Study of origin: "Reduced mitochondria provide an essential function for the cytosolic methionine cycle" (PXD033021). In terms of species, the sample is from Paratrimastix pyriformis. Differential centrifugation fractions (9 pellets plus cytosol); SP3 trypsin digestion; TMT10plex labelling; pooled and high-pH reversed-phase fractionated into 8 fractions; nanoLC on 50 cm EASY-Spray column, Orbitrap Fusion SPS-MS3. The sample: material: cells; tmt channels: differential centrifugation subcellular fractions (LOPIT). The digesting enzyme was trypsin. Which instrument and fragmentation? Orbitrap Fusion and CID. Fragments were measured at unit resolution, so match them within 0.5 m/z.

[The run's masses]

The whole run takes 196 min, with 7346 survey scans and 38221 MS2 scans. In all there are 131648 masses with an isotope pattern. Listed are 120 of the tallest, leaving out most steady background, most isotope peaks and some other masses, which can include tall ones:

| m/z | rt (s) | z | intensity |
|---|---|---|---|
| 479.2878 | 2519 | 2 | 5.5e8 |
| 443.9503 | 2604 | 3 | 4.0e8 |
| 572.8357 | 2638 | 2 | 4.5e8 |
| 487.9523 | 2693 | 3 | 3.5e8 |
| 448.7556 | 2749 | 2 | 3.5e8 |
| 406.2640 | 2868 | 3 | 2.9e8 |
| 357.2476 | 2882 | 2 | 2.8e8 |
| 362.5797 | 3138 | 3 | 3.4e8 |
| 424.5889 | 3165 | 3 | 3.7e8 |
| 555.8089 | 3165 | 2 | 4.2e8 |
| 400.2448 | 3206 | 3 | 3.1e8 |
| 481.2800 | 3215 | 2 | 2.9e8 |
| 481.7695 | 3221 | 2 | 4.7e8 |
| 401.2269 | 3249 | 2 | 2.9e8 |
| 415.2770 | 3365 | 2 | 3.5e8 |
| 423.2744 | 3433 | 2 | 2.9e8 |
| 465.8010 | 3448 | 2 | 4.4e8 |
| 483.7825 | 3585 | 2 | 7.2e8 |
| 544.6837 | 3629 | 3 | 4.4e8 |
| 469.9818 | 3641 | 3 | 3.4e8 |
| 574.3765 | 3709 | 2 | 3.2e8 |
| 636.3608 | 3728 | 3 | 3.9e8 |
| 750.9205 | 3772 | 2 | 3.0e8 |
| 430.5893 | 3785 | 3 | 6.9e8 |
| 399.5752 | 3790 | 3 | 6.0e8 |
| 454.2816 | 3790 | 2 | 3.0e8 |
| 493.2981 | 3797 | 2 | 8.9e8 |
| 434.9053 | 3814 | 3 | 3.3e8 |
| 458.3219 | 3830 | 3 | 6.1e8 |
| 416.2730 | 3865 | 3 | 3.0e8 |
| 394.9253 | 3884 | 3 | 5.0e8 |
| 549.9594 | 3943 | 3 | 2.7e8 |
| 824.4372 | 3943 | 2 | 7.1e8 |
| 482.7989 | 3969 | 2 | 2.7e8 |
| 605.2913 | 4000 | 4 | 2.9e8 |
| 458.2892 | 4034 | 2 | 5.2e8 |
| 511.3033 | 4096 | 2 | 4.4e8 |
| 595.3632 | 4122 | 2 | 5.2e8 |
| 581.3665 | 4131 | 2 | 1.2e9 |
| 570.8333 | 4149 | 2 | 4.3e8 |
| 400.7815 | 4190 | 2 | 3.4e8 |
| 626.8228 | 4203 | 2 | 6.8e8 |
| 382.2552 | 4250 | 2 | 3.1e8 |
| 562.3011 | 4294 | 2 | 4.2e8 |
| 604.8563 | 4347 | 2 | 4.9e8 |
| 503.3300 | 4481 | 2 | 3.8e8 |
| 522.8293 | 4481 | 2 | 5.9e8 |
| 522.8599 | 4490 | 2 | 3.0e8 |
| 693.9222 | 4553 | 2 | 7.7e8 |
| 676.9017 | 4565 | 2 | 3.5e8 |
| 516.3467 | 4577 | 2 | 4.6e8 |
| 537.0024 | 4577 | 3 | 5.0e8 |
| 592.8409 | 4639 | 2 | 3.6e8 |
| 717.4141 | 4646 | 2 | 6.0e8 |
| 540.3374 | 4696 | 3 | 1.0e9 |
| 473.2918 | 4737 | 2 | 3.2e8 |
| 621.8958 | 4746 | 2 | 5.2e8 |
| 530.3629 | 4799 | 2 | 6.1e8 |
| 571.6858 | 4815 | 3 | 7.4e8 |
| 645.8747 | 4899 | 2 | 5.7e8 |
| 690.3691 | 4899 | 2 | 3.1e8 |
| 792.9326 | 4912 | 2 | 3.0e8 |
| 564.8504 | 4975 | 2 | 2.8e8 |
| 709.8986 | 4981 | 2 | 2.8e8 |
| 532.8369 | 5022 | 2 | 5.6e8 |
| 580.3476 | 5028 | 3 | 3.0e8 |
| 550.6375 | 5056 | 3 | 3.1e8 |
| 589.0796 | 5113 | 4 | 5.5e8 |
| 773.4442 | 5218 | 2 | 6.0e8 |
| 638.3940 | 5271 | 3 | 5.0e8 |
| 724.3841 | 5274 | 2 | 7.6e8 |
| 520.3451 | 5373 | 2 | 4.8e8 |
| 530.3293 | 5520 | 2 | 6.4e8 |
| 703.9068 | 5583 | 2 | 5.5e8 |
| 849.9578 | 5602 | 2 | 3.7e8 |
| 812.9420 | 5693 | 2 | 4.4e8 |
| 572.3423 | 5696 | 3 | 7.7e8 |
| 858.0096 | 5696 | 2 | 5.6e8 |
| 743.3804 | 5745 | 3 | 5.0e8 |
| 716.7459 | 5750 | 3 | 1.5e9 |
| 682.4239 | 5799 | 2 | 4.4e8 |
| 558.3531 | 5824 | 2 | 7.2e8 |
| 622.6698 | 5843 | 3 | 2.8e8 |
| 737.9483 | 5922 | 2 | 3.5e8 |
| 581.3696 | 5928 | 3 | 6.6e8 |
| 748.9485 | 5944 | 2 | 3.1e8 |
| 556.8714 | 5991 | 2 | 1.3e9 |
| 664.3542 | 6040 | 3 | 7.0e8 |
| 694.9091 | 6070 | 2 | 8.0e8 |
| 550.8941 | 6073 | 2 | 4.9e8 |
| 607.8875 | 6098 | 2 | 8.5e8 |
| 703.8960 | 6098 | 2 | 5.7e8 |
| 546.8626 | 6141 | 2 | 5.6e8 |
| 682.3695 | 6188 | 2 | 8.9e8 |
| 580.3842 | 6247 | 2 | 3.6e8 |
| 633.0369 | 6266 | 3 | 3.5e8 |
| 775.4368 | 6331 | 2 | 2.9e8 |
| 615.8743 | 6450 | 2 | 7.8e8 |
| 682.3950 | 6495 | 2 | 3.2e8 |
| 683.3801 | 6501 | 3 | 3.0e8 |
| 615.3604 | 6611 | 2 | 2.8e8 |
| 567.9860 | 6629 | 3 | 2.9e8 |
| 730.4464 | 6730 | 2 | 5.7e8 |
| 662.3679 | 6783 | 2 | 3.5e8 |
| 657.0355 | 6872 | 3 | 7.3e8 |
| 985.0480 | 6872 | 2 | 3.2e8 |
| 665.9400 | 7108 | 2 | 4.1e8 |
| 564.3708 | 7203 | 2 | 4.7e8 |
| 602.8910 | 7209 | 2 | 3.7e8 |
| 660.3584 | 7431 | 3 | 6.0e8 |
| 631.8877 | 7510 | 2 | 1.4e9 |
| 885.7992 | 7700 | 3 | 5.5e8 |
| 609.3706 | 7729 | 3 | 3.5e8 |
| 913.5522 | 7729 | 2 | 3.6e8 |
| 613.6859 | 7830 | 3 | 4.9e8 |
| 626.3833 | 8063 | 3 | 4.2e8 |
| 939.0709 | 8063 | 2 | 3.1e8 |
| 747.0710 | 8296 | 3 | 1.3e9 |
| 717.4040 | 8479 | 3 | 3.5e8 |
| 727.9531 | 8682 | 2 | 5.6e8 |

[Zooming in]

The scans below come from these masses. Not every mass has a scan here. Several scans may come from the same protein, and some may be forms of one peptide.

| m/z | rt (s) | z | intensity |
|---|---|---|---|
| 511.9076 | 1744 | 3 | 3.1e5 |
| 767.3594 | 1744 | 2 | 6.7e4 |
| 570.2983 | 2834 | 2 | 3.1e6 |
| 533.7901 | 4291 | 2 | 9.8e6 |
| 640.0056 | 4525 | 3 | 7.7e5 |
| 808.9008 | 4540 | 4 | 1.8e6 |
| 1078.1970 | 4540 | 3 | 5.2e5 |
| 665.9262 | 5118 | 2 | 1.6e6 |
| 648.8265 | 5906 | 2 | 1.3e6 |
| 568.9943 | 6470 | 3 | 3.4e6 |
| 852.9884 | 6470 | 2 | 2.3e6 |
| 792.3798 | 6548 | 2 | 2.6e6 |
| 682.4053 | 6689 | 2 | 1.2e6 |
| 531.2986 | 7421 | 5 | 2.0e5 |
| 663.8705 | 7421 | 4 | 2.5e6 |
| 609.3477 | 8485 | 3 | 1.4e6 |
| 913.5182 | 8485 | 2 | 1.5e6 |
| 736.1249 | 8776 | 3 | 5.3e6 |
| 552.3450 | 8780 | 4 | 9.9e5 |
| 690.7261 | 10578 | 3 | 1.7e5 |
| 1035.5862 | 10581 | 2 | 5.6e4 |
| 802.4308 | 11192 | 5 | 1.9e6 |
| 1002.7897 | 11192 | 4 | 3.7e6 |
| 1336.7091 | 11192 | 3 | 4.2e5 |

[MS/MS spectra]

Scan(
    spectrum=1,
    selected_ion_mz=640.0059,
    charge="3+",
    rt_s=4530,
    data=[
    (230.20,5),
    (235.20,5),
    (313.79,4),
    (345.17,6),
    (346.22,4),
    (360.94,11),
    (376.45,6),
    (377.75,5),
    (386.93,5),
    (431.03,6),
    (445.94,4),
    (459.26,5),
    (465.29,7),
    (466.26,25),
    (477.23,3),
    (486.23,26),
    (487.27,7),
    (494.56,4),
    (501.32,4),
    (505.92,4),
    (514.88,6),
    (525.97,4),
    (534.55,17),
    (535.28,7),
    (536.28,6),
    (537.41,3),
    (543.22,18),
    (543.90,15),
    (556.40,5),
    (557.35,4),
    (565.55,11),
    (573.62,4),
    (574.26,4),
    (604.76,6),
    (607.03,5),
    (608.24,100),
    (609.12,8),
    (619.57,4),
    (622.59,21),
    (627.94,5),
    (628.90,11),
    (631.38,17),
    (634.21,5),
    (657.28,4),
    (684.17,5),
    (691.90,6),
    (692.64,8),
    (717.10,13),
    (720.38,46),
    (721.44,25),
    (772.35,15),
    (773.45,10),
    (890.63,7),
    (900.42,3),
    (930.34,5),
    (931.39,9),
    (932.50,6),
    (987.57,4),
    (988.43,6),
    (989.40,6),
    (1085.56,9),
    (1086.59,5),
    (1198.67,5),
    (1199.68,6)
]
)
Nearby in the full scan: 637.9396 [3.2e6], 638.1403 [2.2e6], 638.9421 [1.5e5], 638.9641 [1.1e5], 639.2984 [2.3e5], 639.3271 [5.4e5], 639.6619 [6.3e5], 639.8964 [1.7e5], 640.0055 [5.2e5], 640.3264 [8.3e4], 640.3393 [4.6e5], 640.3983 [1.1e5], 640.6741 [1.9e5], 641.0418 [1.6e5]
Assignment: (+229.16)-YYTDQQGLPHPITR, firm
From: rRNA metabolism protein (PAPYR_4666, A0ABQ8UPC4)
Fragment annotation:
* 720.38 = y6
* 486.23 = y4
* 721.44 = y6 M+1
* 543.22 = b7++
* 631.38 = y11++
* 772.35 = b4
* 717.10 = b10++
* 360.94 = y6++
* 773.45 = b4 M+1
* 1085.56 = b7
* 890.63 = y8
* 487.27 = y4 M+1
* 1198.67 = b8
* 556.40 = b2
* 1086.59 = b7 M+1
* 657.28 = b3
* 445.94 = y8++
* 900.42 = b5

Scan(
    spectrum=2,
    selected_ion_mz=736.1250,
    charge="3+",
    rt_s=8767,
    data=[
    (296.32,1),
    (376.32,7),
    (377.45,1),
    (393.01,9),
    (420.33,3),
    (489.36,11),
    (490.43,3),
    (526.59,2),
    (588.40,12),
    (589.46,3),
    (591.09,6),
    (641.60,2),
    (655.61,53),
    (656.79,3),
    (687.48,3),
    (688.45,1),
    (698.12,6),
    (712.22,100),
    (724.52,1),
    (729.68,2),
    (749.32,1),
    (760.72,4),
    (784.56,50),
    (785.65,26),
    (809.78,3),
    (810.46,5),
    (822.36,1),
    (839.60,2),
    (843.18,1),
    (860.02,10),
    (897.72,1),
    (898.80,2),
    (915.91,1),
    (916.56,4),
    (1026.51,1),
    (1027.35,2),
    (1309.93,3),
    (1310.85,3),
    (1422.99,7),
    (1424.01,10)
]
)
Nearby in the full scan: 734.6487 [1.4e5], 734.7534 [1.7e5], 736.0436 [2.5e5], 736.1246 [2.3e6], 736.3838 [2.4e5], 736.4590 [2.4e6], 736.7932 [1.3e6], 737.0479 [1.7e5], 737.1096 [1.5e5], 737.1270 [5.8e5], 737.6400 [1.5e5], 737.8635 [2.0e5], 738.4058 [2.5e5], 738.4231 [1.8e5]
Assignment: (+229.16)-LRPQDVLEEIPVVLK(+229.16), firm
From: Eukaryotic translation initiation factor 3 subunit H (PAPYR_3760, A0ABQ8ULH4)
Fragment annotation:
* 712.22 = b10++
* 655.61 = b9++
* 784.56 = y5
* 785.65 = y5 M+1
* 588.40 = y3
* 489.36 = y2
* 393.01 = y5++
* 376.32 = y1
* 1422.99 = b10
* 591.09 = b8++
* 810.46 = b12++
* 760.72 = b11++
* 589.46 = y3 M+1
* 687.48 = y4
* 490.43 = y2 M+1
* 420.33 = b5++
* 1309.93 = b9
* 1310.85 = b9 M+1
* 688.45 = y4 M+1
* 724.52 = b4
* 377.45 = y1 M+1

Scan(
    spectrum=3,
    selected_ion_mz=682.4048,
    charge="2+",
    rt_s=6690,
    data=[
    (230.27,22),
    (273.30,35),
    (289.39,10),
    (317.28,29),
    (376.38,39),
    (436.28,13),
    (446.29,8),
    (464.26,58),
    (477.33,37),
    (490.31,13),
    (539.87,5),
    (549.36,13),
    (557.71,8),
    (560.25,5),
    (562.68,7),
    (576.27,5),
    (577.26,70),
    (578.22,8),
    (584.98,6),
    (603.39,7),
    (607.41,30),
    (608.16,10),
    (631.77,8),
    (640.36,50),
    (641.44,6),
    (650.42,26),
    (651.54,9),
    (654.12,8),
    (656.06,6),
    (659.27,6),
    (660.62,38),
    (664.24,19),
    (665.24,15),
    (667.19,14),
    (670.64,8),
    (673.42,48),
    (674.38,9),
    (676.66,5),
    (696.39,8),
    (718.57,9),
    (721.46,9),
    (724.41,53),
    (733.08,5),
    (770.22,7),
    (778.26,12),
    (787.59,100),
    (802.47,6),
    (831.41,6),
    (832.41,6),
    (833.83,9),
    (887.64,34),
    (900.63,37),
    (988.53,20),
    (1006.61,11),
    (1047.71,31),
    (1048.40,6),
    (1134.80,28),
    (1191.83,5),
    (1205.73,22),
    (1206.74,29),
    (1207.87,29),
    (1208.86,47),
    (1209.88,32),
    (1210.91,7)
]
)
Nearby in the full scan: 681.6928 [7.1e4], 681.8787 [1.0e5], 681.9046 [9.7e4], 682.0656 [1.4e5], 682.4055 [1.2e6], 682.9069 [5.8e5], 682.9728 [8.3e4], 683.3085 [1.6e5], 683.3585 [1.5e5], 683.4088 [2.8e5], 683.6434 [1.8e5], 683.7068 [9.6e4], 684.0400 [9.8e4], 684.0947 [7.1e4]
Assignment: (+229.16)-SFIFYTK(+229.16), firm
From: N-acetyltransferase domain-containing protein (PAPYR_1739, A0ABQ8UV68)
Fragment annotation:
* 787.59 = y4
* 577.26 = b3
* 464.26 = b2
* 724.41 = b4
* 640.36 = y3
* 673.42 = parent-H2O++
* 376.38 = y1
* 900.63 = y5
* 477.33 = y2
* 887.64 = b5
* 1047.71 = y6
* 317.28 = b1
* 988.53 = b6
* 549.36 = a3
* 436.28 = a2
* 289.39 = a1
* 578.22 = b3 M+1
* 446.29 = b2-H2O
* 641.44 = y3 M+1

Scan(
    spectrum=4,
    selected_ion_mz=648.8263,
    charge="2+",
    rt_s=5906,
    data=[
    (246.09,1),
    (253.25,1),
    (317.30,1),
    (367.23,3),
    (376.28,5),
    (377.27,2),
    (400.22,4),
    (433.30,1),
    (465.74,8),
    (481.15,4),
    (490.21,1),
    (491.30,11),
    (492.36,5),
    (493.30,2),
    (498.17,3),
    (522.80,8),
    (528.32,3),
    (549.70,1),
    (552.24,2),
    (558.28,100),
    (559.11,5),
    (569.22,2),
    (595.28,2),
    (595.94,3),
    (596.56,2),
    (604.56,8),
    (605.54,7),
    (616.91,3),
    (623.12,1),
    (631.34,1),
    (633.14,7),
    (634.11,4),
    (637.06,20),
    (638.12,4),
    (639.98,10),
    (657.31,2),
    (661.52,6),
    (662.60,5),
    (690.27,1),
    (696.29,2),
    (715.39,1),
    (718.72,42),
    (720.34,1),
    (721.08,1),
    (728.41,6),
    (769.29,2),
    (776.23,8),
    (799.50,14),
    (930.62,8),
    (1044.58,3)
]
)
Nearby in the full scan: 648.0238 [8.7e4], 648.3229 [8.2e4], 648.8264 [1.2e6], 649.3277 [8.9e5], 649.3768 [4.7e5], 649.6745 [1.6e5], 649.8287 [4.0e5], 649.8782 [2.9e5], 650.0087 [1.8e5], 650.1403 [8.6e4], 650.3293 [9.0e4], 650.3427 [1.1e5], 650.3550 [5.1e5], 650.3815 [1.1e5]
Assignment: (+229.16)-QAVEAAMNAY, good
From: F-actin-capping protein subunit alpha (PAPYR_4139, A0ABQ8UKL0)
Fragment annotation:
* 799.50 = b6
* 639.98 = parent-H2O++
* 930.62 = b7
* 728.41 = b5
* 481.15 = y4-NH3
* 528.32 = b3
* 367.23 = y3
* 498.17 = y4
* 1044.58 = b8
* 657.31 = b4
* 569.22 = y5

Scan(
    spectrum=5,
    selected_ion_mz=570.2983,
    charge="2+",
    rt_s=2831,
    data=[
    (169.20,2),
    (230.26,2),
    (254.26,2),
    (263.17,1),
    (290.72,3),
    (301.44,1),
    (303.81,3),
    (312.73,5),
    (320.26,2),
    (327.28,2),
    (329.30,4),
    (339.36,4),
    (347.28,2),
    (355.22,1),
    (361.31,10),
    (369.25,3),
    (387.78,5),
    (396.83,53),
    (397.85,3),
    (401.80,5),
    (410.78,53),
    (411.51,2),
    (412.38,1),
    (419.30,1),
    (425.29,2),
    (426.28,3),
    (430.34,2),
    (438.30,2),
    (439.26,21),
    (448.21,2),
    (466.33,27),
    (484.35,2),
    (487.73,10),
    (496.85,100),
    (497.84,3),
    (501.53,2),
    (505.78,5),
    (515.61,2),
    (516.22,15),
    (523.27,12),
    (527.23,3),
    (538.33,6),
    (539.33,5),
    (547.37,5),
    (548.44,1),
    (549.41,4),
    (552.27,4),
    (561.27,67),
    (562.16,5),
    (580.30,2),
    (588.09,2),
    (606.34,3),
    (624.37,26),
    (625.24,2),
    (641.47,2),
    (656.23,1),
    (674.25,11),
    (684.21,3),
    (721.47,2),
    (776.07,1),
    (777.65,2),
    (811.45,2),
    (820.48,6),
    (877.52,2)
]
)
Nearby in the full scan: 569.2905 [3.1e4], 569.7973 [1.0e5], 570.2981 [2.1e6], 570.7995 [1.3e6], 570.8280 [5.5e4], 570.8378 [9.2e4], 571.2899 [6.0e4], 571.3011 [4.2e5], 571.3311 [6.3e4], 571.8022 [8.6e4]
Assignment: (+229.16)-VHTGPVGDE, firm
From: Nascent polypeptide-associated complex subunit beta (PAPYR_10044, A0ABQ8U6W8)
Fragment annotation:
* 496.85 = b8++
* 561.27 = parent-H2O++
* 410.78 = b6++
* 466.33 = b2
* 624.37 = b4
* 439.26 = b7++
* 516.22 = y5
* 674.25 = y7
* 361.31 = b5++
* 487.73 = b8-H2O++
* 820.48 = b6
* 329.30 = b1
* 549.41 = b3-H2O
* 606.34 = b4-H2O
* 877.52 = b7
* 625.24 = b4 M+1
* 438.30 = a2

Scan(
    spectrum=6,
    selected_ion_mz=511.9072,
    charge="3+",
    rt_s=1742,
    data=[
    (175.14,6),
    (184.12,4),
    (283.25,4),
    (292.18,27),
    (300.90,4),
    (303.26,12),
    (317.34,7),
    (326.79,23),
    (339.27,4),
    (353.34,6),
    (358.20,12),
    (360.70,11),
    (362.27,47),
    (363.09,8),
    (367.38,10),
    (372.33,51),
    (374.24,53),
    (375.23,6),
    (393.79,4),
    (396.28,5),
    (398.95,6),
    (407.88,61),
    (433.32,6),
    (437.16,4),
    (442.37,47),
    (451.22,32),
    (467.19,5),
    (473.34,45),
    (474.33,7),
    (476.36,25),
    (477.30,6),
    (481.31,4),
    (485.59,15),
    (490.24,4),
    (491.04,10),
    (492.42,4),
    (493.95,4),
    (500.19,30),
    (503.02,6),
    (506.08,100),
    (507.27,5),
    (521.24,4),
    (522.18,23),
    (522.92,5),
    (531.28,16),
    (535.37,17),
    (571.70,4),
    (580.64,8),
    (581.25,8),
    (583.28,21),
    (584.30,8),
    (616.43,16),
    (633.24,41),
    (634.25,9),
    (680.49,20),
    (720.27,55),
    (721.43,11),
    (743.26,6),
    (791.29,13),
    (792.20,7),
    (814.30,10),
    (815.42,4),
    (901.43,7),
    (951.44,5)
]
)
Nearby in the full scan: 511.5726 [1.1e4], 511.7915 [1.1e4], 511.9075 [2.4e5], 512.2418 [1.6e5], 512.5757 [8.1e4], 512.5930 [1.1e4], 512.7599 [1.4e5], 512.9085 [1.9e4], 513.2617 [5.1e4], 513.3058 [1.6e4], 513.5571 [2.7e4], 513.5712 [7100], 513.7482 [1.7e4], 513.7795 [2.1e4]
Assignment: (+229.16)-HTDC(+57.02)ASC(+57.02)VAQR, firm
From: PSI domain-containing protein (PAPYR_6988, A0ABQ8UE38)
Fragment annotation:
* 506.08 = parent-H2O+++
* 407.88 = b5++
* 720.27 = y6
* 374.24 = y3
* 372.33 = b4++
* 442.37 = b6-H2O++
* 473.34 = y4
* 633.24 = y5
* 451.22 = b6++
* 292.18 = b3++
* 476.36 = y8++
* 522.18 = b7-H2O++
* 583.28 = b3
* 680.49 = b10++
* 531.28 = b7++
* 616.43 = b9++
* 791.29 = y7
* 303.26 = y2
* 721.43 = y6 M+1
* 360.70 = y6++
* 814.30 = b5
* 367.38 = b1
* 634.25 = y5 M+1
* 581.25 = b8++
* 317.34 = y5++
* 901.43 = b6
* 792.20 = y7 M+1
* 474.33 = y4 M+1
* 175.14 = y1
* 375.23 = y3 M+1
* 743.26 = b4
* 951.44 = y8
* 396.28 = y7++
* 339.27 = a1
* 184.12 = b1++
* 815.42 = b5 M+1

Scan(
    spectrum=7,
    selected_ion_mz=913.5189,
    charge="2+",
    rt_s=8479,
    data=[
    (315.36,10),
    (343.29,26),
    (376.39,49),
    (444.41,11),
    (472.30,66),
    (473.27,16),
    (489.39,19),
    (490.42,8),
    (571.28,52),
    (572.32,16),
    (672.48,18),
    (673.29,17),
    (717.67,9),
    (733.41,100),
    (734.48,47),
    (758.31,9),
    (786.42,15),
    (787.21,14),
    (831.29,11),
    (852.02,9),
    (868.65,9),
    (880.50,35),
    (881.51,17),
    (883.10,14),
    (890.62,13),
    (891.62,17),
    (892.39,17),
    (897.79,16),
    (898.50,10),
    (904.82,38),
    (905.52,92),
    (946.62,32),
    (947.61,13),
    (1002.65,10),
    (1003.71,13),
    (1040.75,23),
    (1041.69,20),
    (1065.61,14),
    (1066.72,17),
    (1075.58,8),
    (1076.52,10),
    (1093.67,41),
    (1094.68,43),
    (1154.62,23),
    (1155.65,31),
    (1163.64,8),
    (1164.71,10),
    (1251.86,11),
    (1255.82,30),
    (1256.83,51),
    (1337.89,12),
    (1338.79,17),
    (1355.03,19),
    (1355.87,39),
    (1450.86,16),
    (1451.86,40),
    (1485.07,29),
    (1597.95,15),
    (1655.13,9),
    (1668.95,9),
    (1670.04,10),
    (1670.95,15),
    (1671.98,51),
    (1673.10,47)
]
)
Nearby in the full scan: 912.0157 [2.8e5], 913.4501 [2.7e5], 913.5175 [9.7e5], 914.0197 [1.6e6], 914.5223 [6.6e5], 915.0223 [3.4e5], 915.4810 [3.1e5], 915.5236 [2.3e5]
Assignment: (+229.16)-LEVTNC(+57.02)FPFLK(+229.16), firm
From: Eukaryotic translation initiation factor 3 subunit H (PAPYR_3760, A0ABQ8ULH4)
Fragment annotation:
* 733.41 = y4
* 472.30 = b2
* 571.28 = b3
* 376.39 = y1
* 734.48 = y4 M+1
* 1093.67 = b7
* 904.82 = parent-H2O++
* 880.50 = y5
* 946.62 = b6
* 1255.82 = y8
* 343.29 = b1
* 1040.75 = y6
* 1154.62 = y7
* 489.39 = y2
* 672.48 = b4
* 881.51 = y5 M+1
* 1450.86 = b10
* 572.32 = b3 M+1
* 473.27 = b2 M+1
* 786.42 = b5
* 1065.61 = a7
* 947.61 = b6 M+1
* 1337.89 = b9 or y9-NH3
* 444.41 = a2
* 1076.52 = b7-NH3
* 315.36 = a1
* 1075.58 = b7-H2O
* 490.42 = y2 M+1

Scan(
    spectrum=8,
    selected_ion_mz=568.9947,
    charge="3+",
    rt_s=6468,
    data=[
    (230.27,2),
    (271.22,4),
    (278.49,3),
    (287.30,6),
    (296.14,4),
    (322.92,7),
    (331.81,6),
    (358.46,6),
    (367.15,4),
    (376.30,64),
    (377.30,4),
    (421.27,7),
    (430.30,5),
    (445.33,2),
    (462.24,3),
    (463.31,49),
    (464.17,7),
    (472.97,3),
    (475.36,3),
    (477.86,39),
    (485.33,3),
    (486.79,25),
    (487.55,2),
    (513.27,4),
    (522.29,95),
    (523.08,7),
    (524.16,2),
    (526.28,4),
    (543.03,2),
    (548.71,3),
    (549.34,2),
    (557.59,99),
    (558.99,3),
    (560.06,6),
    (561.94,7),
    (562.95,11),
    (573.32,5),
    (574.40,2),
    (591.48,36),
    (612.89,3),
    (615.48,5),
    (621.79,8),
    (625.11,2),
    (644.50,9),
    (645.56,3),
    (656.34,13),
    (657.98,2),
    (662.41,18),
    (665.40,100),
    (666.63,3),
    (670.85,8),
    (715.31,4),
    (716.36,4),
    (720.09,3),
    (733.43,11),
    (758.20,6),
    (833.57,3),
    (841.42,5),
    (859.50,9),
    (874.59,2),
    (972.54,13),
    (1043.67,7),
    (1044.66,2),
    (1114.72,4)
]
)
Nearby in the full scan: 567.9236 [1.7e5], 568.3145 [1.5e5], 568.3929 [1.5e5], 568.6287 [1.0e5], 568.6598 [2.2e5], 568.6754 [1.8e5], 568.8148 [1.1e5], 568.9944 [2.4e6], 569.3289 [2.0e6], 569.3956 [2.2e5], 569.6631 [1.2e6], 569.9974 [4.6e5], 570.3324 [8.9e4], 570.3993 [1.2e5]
Assignment: (+229.16)-VDWQTIAAQSK(+229.16), firm
From: F-actin-capping protein subunit alpha (PAPYR_4139, A0ABQ8UKL0)
Fragment annotation:
* 665.40 = b10++
* 557.59 = b8++
* 522.29 = b7++
* 376.30 = y1
* 463.31 = y2
* 477.86 = b6-H2O++
* 591.48 = y3
* 486.79 = b6++
* 662.41 = y4
* 656.34 = b10-H2O++
* 972.54 = b6
* 733.43 = y5
* 562.95 = parent-H2O+++
* 644.50 = y4-H2O
* 859.50 = b5
* 621.79 = b9++
* 1043.67 = b7
* 464.17 = y2 M+1
* 841.42 = b5-H2O
* 430.30 = b5++
* 1114.72 = b8
* 377.30 = y1 M+1
* 645.56 = y4-H2O M+1
* 445.33 = y2-H2O
* 1044.66 = b7 M+1

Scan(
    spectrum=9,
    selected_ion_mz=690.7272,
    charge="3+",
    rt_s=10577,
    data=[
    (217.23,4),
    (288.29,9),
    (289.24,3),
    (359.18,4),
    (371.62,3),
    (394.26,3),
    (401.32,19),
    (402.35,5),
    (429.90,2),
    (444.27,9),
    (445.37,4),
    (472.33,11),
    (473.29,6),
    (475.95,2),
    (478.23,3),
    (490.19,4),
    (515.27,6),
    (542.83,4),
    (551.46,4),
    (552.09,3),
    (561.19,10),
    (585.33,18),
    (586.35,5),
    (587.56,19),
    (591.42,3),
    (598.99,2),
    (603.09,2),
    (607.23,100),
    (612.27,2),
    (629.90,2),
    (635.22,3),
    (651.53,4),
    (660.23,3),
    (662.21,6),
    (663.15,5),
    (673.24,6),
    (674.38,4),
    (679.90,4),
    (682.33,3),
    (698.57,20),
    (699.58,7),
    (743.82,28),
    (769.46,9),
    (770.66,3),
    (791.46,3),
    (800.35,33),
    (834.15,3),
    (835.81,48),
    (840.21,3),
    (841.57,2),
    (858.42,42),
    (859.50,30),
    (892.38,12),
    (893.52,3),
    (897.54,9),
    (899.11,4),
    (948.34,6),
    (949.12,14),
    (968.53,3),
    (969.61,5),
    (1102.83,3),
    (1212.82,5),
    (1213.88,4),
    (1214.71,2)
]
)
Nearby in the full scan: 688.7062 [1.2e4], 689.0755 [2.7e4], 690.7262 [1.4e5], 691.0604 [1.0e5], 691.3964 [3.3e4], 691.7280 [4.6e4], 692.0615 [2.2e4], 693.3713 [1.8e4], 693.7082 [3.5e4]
Assignment: (+229.16)-EMAEPAPFAQALIALIR, firm
From: F-actin-capping protein subunit alpha (PAPYR_4139, A0ABQ8UKL0)
Fragment annotation:
* 607.23 = y11++
* 835.81 = b14++
* 858.42 = b6
* 800.35 = b13++
* 859.50 = b6 M+1
* 743.82 = b12++
* 698.57 = y6
* 587.56 = b9++
* 401.32 = y3
* 585.33 = y5
* 892.38 = b15++
* 472.33 = y4
* 561.19 = b3
* 897.54 = y8
* 288.29 = y2
* 769.46 = y7
* 699.58 = y6 M+1
* 586.35 = y5 M+1
* 402.35 = y3 M+1
* 1212.82 = y11
* 651.53 = b10++
* 1213.88 = y11 M+1
* 490.19 = b2
* 359.18 = b1
* 968.53 = y9

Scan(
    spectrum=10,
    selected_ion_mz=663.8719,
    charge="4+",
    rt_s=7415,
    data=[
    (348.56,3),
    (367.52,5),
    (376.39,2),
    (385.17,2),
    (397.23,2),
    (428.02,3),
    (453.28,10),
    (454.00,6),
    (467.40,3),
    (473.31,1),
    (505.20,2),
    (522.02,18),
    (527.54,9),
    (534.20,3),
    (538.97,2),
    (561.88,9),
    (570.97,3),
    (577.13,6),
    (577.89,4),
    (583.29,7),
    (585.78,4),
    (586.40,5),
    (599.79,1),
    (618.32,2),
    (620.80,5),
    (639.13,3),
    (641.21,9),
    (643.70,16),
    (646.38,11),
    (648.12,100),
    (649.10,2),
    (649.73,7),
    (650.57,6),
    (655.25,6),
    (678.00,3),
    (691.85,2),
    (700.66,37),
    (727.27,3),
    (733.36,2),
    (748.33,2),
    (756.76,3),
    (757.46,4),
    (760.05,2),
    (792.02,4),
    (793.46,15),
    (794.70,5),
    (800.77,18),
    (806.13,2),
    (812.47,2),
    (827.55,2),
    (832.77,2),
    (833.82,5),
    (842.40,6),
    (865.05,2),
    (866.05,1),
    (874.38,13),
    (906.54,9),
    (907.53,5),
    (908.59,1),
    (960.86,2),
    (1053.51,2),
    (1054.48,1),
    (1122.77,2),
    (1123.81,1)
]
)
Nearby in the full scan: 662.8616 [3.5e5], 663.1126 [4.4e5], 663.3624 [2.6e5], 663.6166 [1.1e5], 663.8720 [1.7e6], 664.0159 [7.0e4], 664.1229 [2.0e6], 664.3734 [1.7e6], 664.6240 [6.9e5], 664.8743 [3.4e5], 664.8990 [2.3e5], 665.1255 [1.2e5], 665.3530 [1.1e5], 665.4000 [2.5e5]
Assignment: (+229.16)-SLTDFLM(+15.99)SLTQQHGDK(+229.16)K(+229.16), firm
From: Nascent polypeptide-associated complex subunit beta (PAPYR_10044, A0ABQ8U6W8)
Fragment annotation:
* 700.66 = y8++
* 800.77 = y10++
* 522.02 = y5++
* 793.46 = b5
* 874.38 = b13++ or y11++
* 646.38 = b4
* 453.28 = y4++
* 906.54 = b6
* 527.54 = b7++
* 561.88 = b8-H2O++
* 907.53 = b6 M+1
* 570.97 = b8++
* 678.00 = b10++

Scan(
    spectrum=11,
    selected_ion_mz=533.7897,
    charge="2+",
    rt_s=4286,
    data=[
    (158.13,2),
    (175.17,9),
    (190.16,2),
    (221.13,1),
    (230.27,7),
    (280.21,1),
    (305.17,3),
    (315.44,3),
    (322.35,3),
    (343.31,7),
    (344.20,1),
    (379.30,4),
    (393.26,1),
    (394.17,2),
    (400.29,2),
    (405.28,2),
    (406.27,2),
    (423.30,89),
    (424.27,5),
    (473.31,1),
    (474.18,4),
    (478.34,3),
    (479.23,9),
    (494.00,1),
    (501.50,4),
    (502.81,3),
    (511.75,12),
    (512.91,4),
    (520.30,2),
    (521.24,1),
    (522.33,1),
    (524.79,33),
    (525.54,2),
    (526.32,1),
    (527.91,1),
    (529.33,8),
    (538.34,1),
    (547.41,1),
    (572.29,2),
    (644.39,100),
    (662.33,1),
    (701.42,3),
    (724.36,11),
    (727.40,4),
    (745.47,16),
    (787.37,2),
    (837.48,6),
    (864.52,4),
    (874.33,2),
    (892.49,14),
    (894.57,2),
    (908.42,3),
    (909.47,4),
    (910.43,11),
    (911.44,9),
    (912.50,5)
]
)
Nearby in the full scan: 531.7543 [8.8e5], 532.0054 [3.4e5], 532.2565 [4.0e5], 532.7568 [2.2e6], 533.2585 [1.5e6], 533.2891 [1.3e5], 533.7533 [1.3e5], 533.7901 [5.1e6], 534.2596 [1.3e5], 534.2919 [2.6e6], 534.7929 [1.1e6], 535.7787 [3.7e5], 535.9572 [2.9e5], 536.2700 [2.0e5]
Assignment: (+229.16)-LGEDTFR, firm
From: F-actin-capping protein subunit alpha (PAPYR_4139, A0ABQ8UKL0)
Fragment annotation:
* 644.39 = b4
* 423.30 = y3
* 524.79 = parent-H2O++
* 745.47 = b5
* 892.49 = b6
* 724.36 = y6
* 175.17 = y1
* 529.33 = b3
* 343.31 = b1
* 424.27 = y3 M+1
* 864.52 = a6
* 727.40 = b5-H2O
* 501.50 = a3
* 315.44 = a1
* 305.17 = y2-NH3
* 322.35 = y2
* 400.29 = b2
* 158.13 = y1-NH3

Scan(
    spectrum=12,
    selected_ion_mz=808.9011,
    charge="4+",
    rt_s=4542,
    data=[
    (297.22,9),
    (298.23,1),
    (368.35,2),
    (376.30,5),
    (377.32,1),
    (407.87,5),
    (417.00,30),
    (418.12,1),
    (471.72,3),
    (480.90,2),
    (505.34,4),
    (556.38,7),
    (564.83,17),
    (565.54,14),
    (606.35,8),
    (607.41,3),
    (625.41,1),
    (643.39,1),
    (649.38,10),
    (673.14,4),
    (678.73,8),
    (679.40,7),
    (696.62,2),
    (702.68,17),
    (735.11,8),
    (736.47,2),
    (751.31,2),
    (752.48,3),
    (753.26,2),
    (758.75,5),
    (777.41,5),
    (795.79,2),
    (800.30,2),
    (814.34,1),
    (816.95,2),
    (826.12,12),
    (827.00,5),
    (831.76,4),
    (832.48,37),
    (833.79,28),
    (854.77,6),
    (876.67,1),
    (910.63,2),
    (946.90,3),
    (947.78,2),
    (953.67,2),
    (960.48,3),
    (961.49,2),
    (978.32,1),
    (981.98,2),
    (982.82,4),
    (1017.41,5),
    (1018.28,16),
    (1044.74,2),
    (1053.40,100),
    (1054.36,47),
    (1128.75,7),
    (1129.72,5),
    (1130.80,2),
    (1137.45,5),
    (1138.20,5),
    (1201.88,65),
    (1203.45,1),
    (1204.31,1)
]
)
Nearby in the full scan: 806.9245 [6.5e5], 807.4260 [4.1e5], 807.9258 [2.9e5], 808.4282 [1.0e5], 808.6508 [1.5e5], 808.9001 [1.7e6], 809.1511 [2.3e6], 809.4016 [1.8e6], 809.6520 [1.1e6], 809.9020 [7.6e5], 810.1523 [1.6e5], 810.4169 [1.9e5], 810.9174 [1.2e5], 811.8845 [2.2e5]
Assignment: (+229.16)-MDEEDEGEEK(+229.16)GPSAAAPAQPETEK(+229.16), firm
From: Uncharacterized protein (PAPYR_13331, A0ABQ8U3X3)
Fragment annotation:
* 1053.40 = b16++
* 832.48 = y5
* 417.00 = y5++
* 833.79 = y20+++
* 564.83 = y8++
* 826.12 = b10++
* 606.35 = y3
* 376.30 = y1
* 505.34 = y2
* 607.41 = y3 M+1
* 981.98 = b14++
* 480.90 = y6++
* 368.35 = y4++
* 377.32 = y1 M+1

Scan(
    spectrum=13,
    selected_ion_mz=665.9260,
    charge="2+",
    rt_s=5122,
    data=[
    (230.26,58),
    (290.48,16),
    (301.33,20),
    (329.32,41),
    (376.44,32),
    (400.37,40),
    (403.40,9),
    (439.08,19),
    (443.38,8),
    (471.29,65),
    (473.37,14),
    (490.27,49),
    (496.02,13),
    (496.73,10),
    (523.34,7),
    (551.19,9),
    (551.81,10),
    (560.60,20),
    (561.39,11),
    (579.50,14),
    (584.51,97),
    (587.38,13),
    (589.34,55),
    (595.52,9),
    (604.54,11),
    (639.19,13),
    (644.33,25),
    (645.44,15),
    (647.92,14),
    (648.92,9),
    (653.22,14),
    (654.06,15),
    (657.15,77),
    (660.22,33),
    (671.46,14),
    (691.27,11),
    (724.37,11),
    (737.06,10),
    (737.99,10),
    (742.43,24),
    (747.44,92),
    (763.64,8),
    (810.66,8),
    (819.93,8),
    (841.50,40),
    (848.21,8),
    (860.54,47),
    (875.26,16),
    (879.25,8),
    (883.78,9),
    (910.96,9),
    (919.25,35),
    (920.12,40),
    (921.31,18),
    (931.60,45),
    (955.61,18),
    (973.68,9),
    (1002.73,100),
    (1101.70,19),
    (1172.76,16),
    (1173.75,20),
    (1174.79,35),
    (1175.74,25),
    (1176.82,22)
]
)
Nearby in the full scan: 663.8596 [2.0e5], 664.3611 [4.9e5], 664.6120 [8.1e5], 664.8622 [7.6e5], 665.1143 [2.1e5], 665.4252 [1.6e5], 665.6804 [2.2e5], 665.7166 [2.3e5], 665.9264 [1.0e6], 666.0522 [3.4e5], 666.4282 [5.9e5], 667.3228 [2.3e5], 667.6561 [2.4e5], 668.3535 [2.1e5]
Assignment: (+229.16)-VAALSAVNK(+229.16), firm
From: Rho GTPase-activating protein 15 (PAPYR_3841, A0ABQ8UTR5)
Fragment annotation:
* 1002.73 = y8
* 584.51 = b4
* 747.44 = y5
* 657.15 = parent-H2O++
* 471.29 = b3
* 589.34 = y3
* 490.27 = y2
* 860.54 = y6
* 931.60 = y7
* 329.32 = b1
* 400.37 = b2
* 841.50 = b7
* 660.22 = y4
* 376.44 = y1
* 742.43 = b6
* 301.33 = a1
* 955.61 = b8
* 671.46 = b5
* 724.37 = b6-H2O
* 443.38 = a3

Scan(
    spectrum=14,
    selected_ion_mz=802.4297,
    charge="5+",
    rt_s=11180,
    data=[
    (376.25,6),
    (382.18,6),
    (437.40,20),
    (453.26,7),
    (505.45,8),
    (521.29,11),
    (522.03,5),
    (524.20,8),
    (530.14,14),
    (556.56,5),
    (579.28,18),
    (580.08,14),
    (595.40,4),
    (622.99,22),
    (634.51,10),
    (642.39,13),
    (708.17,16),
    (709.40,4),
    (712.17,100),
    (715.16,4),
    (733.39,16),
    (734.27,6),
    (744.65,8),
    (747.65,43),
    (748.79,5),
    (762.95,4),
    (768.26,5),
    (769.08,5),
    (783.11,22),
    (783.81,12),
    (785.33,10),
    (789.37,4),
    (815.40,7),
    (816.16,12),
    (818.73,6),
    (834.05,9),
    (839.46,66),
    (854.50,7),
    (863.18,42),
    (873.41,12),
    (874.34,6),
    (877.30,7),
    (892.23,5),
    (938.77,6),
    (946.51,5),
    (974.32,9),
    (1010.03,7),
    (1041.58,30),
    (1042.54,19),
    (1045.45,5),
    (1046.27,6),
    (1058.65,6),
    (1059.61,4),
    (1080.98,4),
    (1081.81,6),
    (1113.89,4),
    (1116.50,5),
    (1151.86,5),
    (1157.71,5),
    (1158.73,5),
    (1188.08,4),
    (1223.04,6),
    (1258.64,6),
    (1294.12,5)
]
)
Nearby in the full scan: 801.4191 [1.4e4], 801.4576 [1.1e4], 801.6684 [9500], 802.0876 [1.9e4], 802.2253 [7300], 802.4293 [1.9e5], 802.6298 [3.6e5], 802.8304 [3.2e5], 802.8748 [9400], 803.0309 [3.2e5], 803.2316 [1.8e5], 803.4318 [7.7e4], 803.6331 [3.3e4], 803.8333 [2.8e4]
Assignment: (+229.16)-GFEGLPDLVSGLNFEAAAAAAAAAAAPAAAAPAPAAEEK(+229.16), good
From: Nascent polypeptide-associated complex subunit beta (PAPYR_10044, A0ABQ8U6W8)
Fragment annotation:
* 712.17 = y13++
* 747.65 = y14++
* 1041.58 = y8
* 783.11 = y15++
* 622.99 = b10++
* 437.40 = y6++
* 1042.54 = y8 M+1
* 708.17 = b12++
* 733.39 = b5
* 873.41 = y6
* 521.29 = y8++
* 634.51 = y3
* 505.45 = y2
* 1058.65 = b8
* 874.34 = y6 M+1
* 376.25 = y1
* 734.27 = b5 M+1
* 1157.71 = b9
* 1059.61 = b8 M+1

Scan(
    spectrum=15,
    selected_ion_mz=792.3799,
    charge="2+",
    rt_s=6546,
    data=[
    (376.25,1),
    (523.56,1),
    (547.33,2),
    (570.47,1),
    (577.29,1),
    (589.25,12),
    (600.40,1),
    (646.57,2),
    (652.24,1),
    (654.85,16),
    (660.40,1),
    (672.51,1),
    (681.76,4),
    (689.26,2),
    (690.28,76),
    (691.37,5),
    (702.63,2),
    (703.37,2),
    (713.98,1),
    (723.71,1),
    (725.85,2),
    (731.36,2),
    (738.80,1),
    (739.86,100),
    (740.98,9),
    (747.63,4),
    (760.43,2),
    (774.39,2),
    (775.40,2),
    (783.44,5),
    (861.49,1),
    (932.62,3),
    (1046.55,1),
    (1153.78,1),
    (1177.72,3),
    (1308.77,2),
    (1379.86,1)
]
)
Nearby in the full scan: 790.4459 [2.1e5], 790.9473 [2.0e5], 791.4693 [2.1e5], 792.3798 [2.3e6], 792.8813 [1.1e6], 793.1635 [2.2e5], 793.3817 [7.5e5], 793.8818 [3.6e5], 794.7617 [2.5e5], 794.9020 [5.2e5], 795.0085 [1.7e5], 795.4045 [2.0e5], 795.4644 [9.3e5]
Assignment: (+229.16)-ANANFNANMMAVS, good
From: Nascent polypeptide-associated complex subunit beta (PAPYR_10044, A0ABQ8U6W8)
Fragment annotation:
* 783.44 = parent-H2O++
* 747.63 = b5
* 1177.72 = b9
* 932.62 = b7
* 1308.77 = b10

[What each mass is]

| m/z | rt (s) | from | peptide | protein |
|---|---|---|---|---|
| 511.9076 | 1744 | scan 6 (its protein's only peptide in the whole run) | (+229.16)-HTDC(+57.02)ASC(+57.02)VAQR | PSI domain-containing protein (A0ABQ8UE38) (rests on one peptide) |
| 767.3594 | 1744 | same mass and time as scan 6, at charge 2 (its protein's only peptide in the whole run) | (+229.16)-HTDC(+57.02)ASC(+57.02)VAQR | PSI domain-containing protein (A0ABQ8UE38) (rests on one peptide) |
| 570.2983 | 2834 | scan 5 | (+229.16)-VHTGPVGDE | Nascent polypeptide-associated complex subunit beta (A0ABQ8U6W8) |
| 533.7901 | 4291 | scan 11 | (+229.16)-LGEDTFR | F-actin-capping protein subunit alpha (A0ABQ8UKL0) |
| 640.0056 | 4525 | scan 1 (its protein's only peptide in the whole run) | (+229.16)-YYTDQQGLPHPITR | rRNA metabolism protein (A0ABQ8UPC4) (rests on one peptide) |
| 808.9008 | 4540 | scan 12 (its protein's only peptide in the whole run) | (+229.16)-MDEEDEGEEK(+229.16)GPSAAAPAQPETEK(+229.16) | Uncharacterized protein (A0ABQ8U3X3) (rests on one peptide) |
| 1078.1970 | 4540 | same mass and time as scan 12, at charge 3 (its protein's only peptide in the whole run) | (+229.16)-MDEEDEGEEK(+229.16)GPSAAAPAQPETEK(+229.16) | Uncharacterized protein (A0ABQ8U3X3) (rests on one peptide) |
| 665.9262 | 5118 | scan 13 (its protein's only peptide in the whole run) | (+229.16)-VAALSAVNK(+229.16) | Rho GTPase-activating protein 15 (A0ABQ8UTR5) (rests on one peptide) |
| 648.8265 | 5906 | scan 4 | (+229.16)-QAVEAAMNAY | F-actin-capping protein subunit alpha (A0ABQ8UKL0) |
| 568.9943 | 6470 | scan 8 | (+229.16)-VDWQTIAAQSK(+229.16) | F-actin-capping protein subunit alpha (A0ABQ8UKL0) |
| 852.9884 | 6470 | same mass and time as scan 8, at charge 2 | (+229.16)-VDWQTIAAQSK(+229.16) | F-actin-capping protein subunit alpha (A0ABQ8UKL0) |
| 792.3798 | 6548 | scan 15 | (+229.16)-ANANFNANMMAVS | Nascent polypeptide-associated complex subunit beta (A0ABQ8U6W8) |
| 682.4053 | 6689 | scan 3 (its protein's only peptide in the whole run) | (+229.16)-SFIFYTK(+229.16) | N-acetyltransferase domain-containing protein (A0ABQ8UV68) (rests on one peptide) |
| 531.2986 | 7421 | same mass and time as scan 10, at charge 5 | (+229.16)-SLTDFLM(+15.99)SLTQQHGDK(+229.16)K(+229.16) | Nascent polypeptide-associated complex subunit beta (A0ABQ8U6W8) |
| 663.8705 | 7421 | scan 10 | (+229.16)-SLTDFLM(+15.99)SLTQQHGDK(+229.16)K(+229.16) | Nascent polypeptide-associated complex subunit beta (A0ABQ8U6W8) |
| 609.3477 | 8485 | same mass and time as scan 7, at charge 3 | (+229.16)-LEVTNC(+57.02)FPFLK(+229.16) | Eukaryotic translation initiation factor 3 subunit H (A0ABQ8ULH4) |
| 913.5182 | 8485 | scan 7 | (+229.16)-LEVTNC(+57.02)FPFLK(+229.16) | Eukaryotic translation initiation factor 3 subunit H (A0ABQ8ULH4) |
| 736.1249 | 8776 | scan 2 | (+229.16)-LRPQDVLEEIPVVLK(+229.16) | Eukaryotic translation initiation factor 3 subunit H (A0ABQ8ULH4) |
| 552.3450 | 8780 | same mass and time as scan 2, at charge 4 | (+229.16)-LRPQDVLEEIPVVLK(+229.16) | Eukaryotic translation initiation factor 3 subunit H (A0ABQ8ULH4) |
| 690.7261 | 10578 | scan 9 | (+229.16)-EMAEPAPFAQALIALIR | F-actin-capping protein subunit alpha (A0ABQ8UKL0) |
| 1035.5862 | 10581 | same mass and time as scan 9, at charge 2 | (+229.16)-EMAEPAPFAQALIALIR | F-actin-capping protein subunit alpha (A0ABQ8UKL0) |
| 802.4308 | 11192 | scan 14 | (+229.16)-GFEGLPDLVSGLNFEAAAAAAAAAAAPAAAAPAPAAEEK(+229.16) | Nascent polypeptide-associated complex subunit beta (A0ABQ8U6W8) |
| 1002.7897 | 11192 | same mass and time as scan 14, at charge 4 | (+229.16)-GFEGLPDLVSGLNFEAAAAAAAAAAAPAAAAPAPAAEEK(+229.16) | Nascent polypeptide-associated complex subunit beta (A0ABQ8U6W8) |
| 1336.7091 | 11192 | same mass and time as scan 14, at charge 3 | (+229.16)-GFEGLPDLVSGLNFEAAAAAAAAAAAPAAAAPAPAAEEK(+229.16) | Nascent polypeptide-associated complex subunit beta (A0ABQ8U6W8) |

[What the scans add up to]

- Scans 2 and 7: 2 peptides of Eukaryotic translation initiation factor 3 subunit H (PAPYR_3760, A0ABQ8ULH4). These scans cover residues 69-79 and 183-197 of its 396 residues.
- Scans 4, 8, 9 and 11: 4 peptides of F-actin-capping protein subunit alpha (PAPYR_4139, A0ABQ8UKL0). These scans cover residues 117-126, 213-229, 246-252 and 265-275 of its 283 residues.
- Scans 5, 10, 14 and 15: 4 peptides of Nascent polypeptide-associated complex subunit beta (PAPYR_10044, A0ABQ8U6W8). These scans cover residues 34-42, 80-92 and 99-154 of its 164 residues.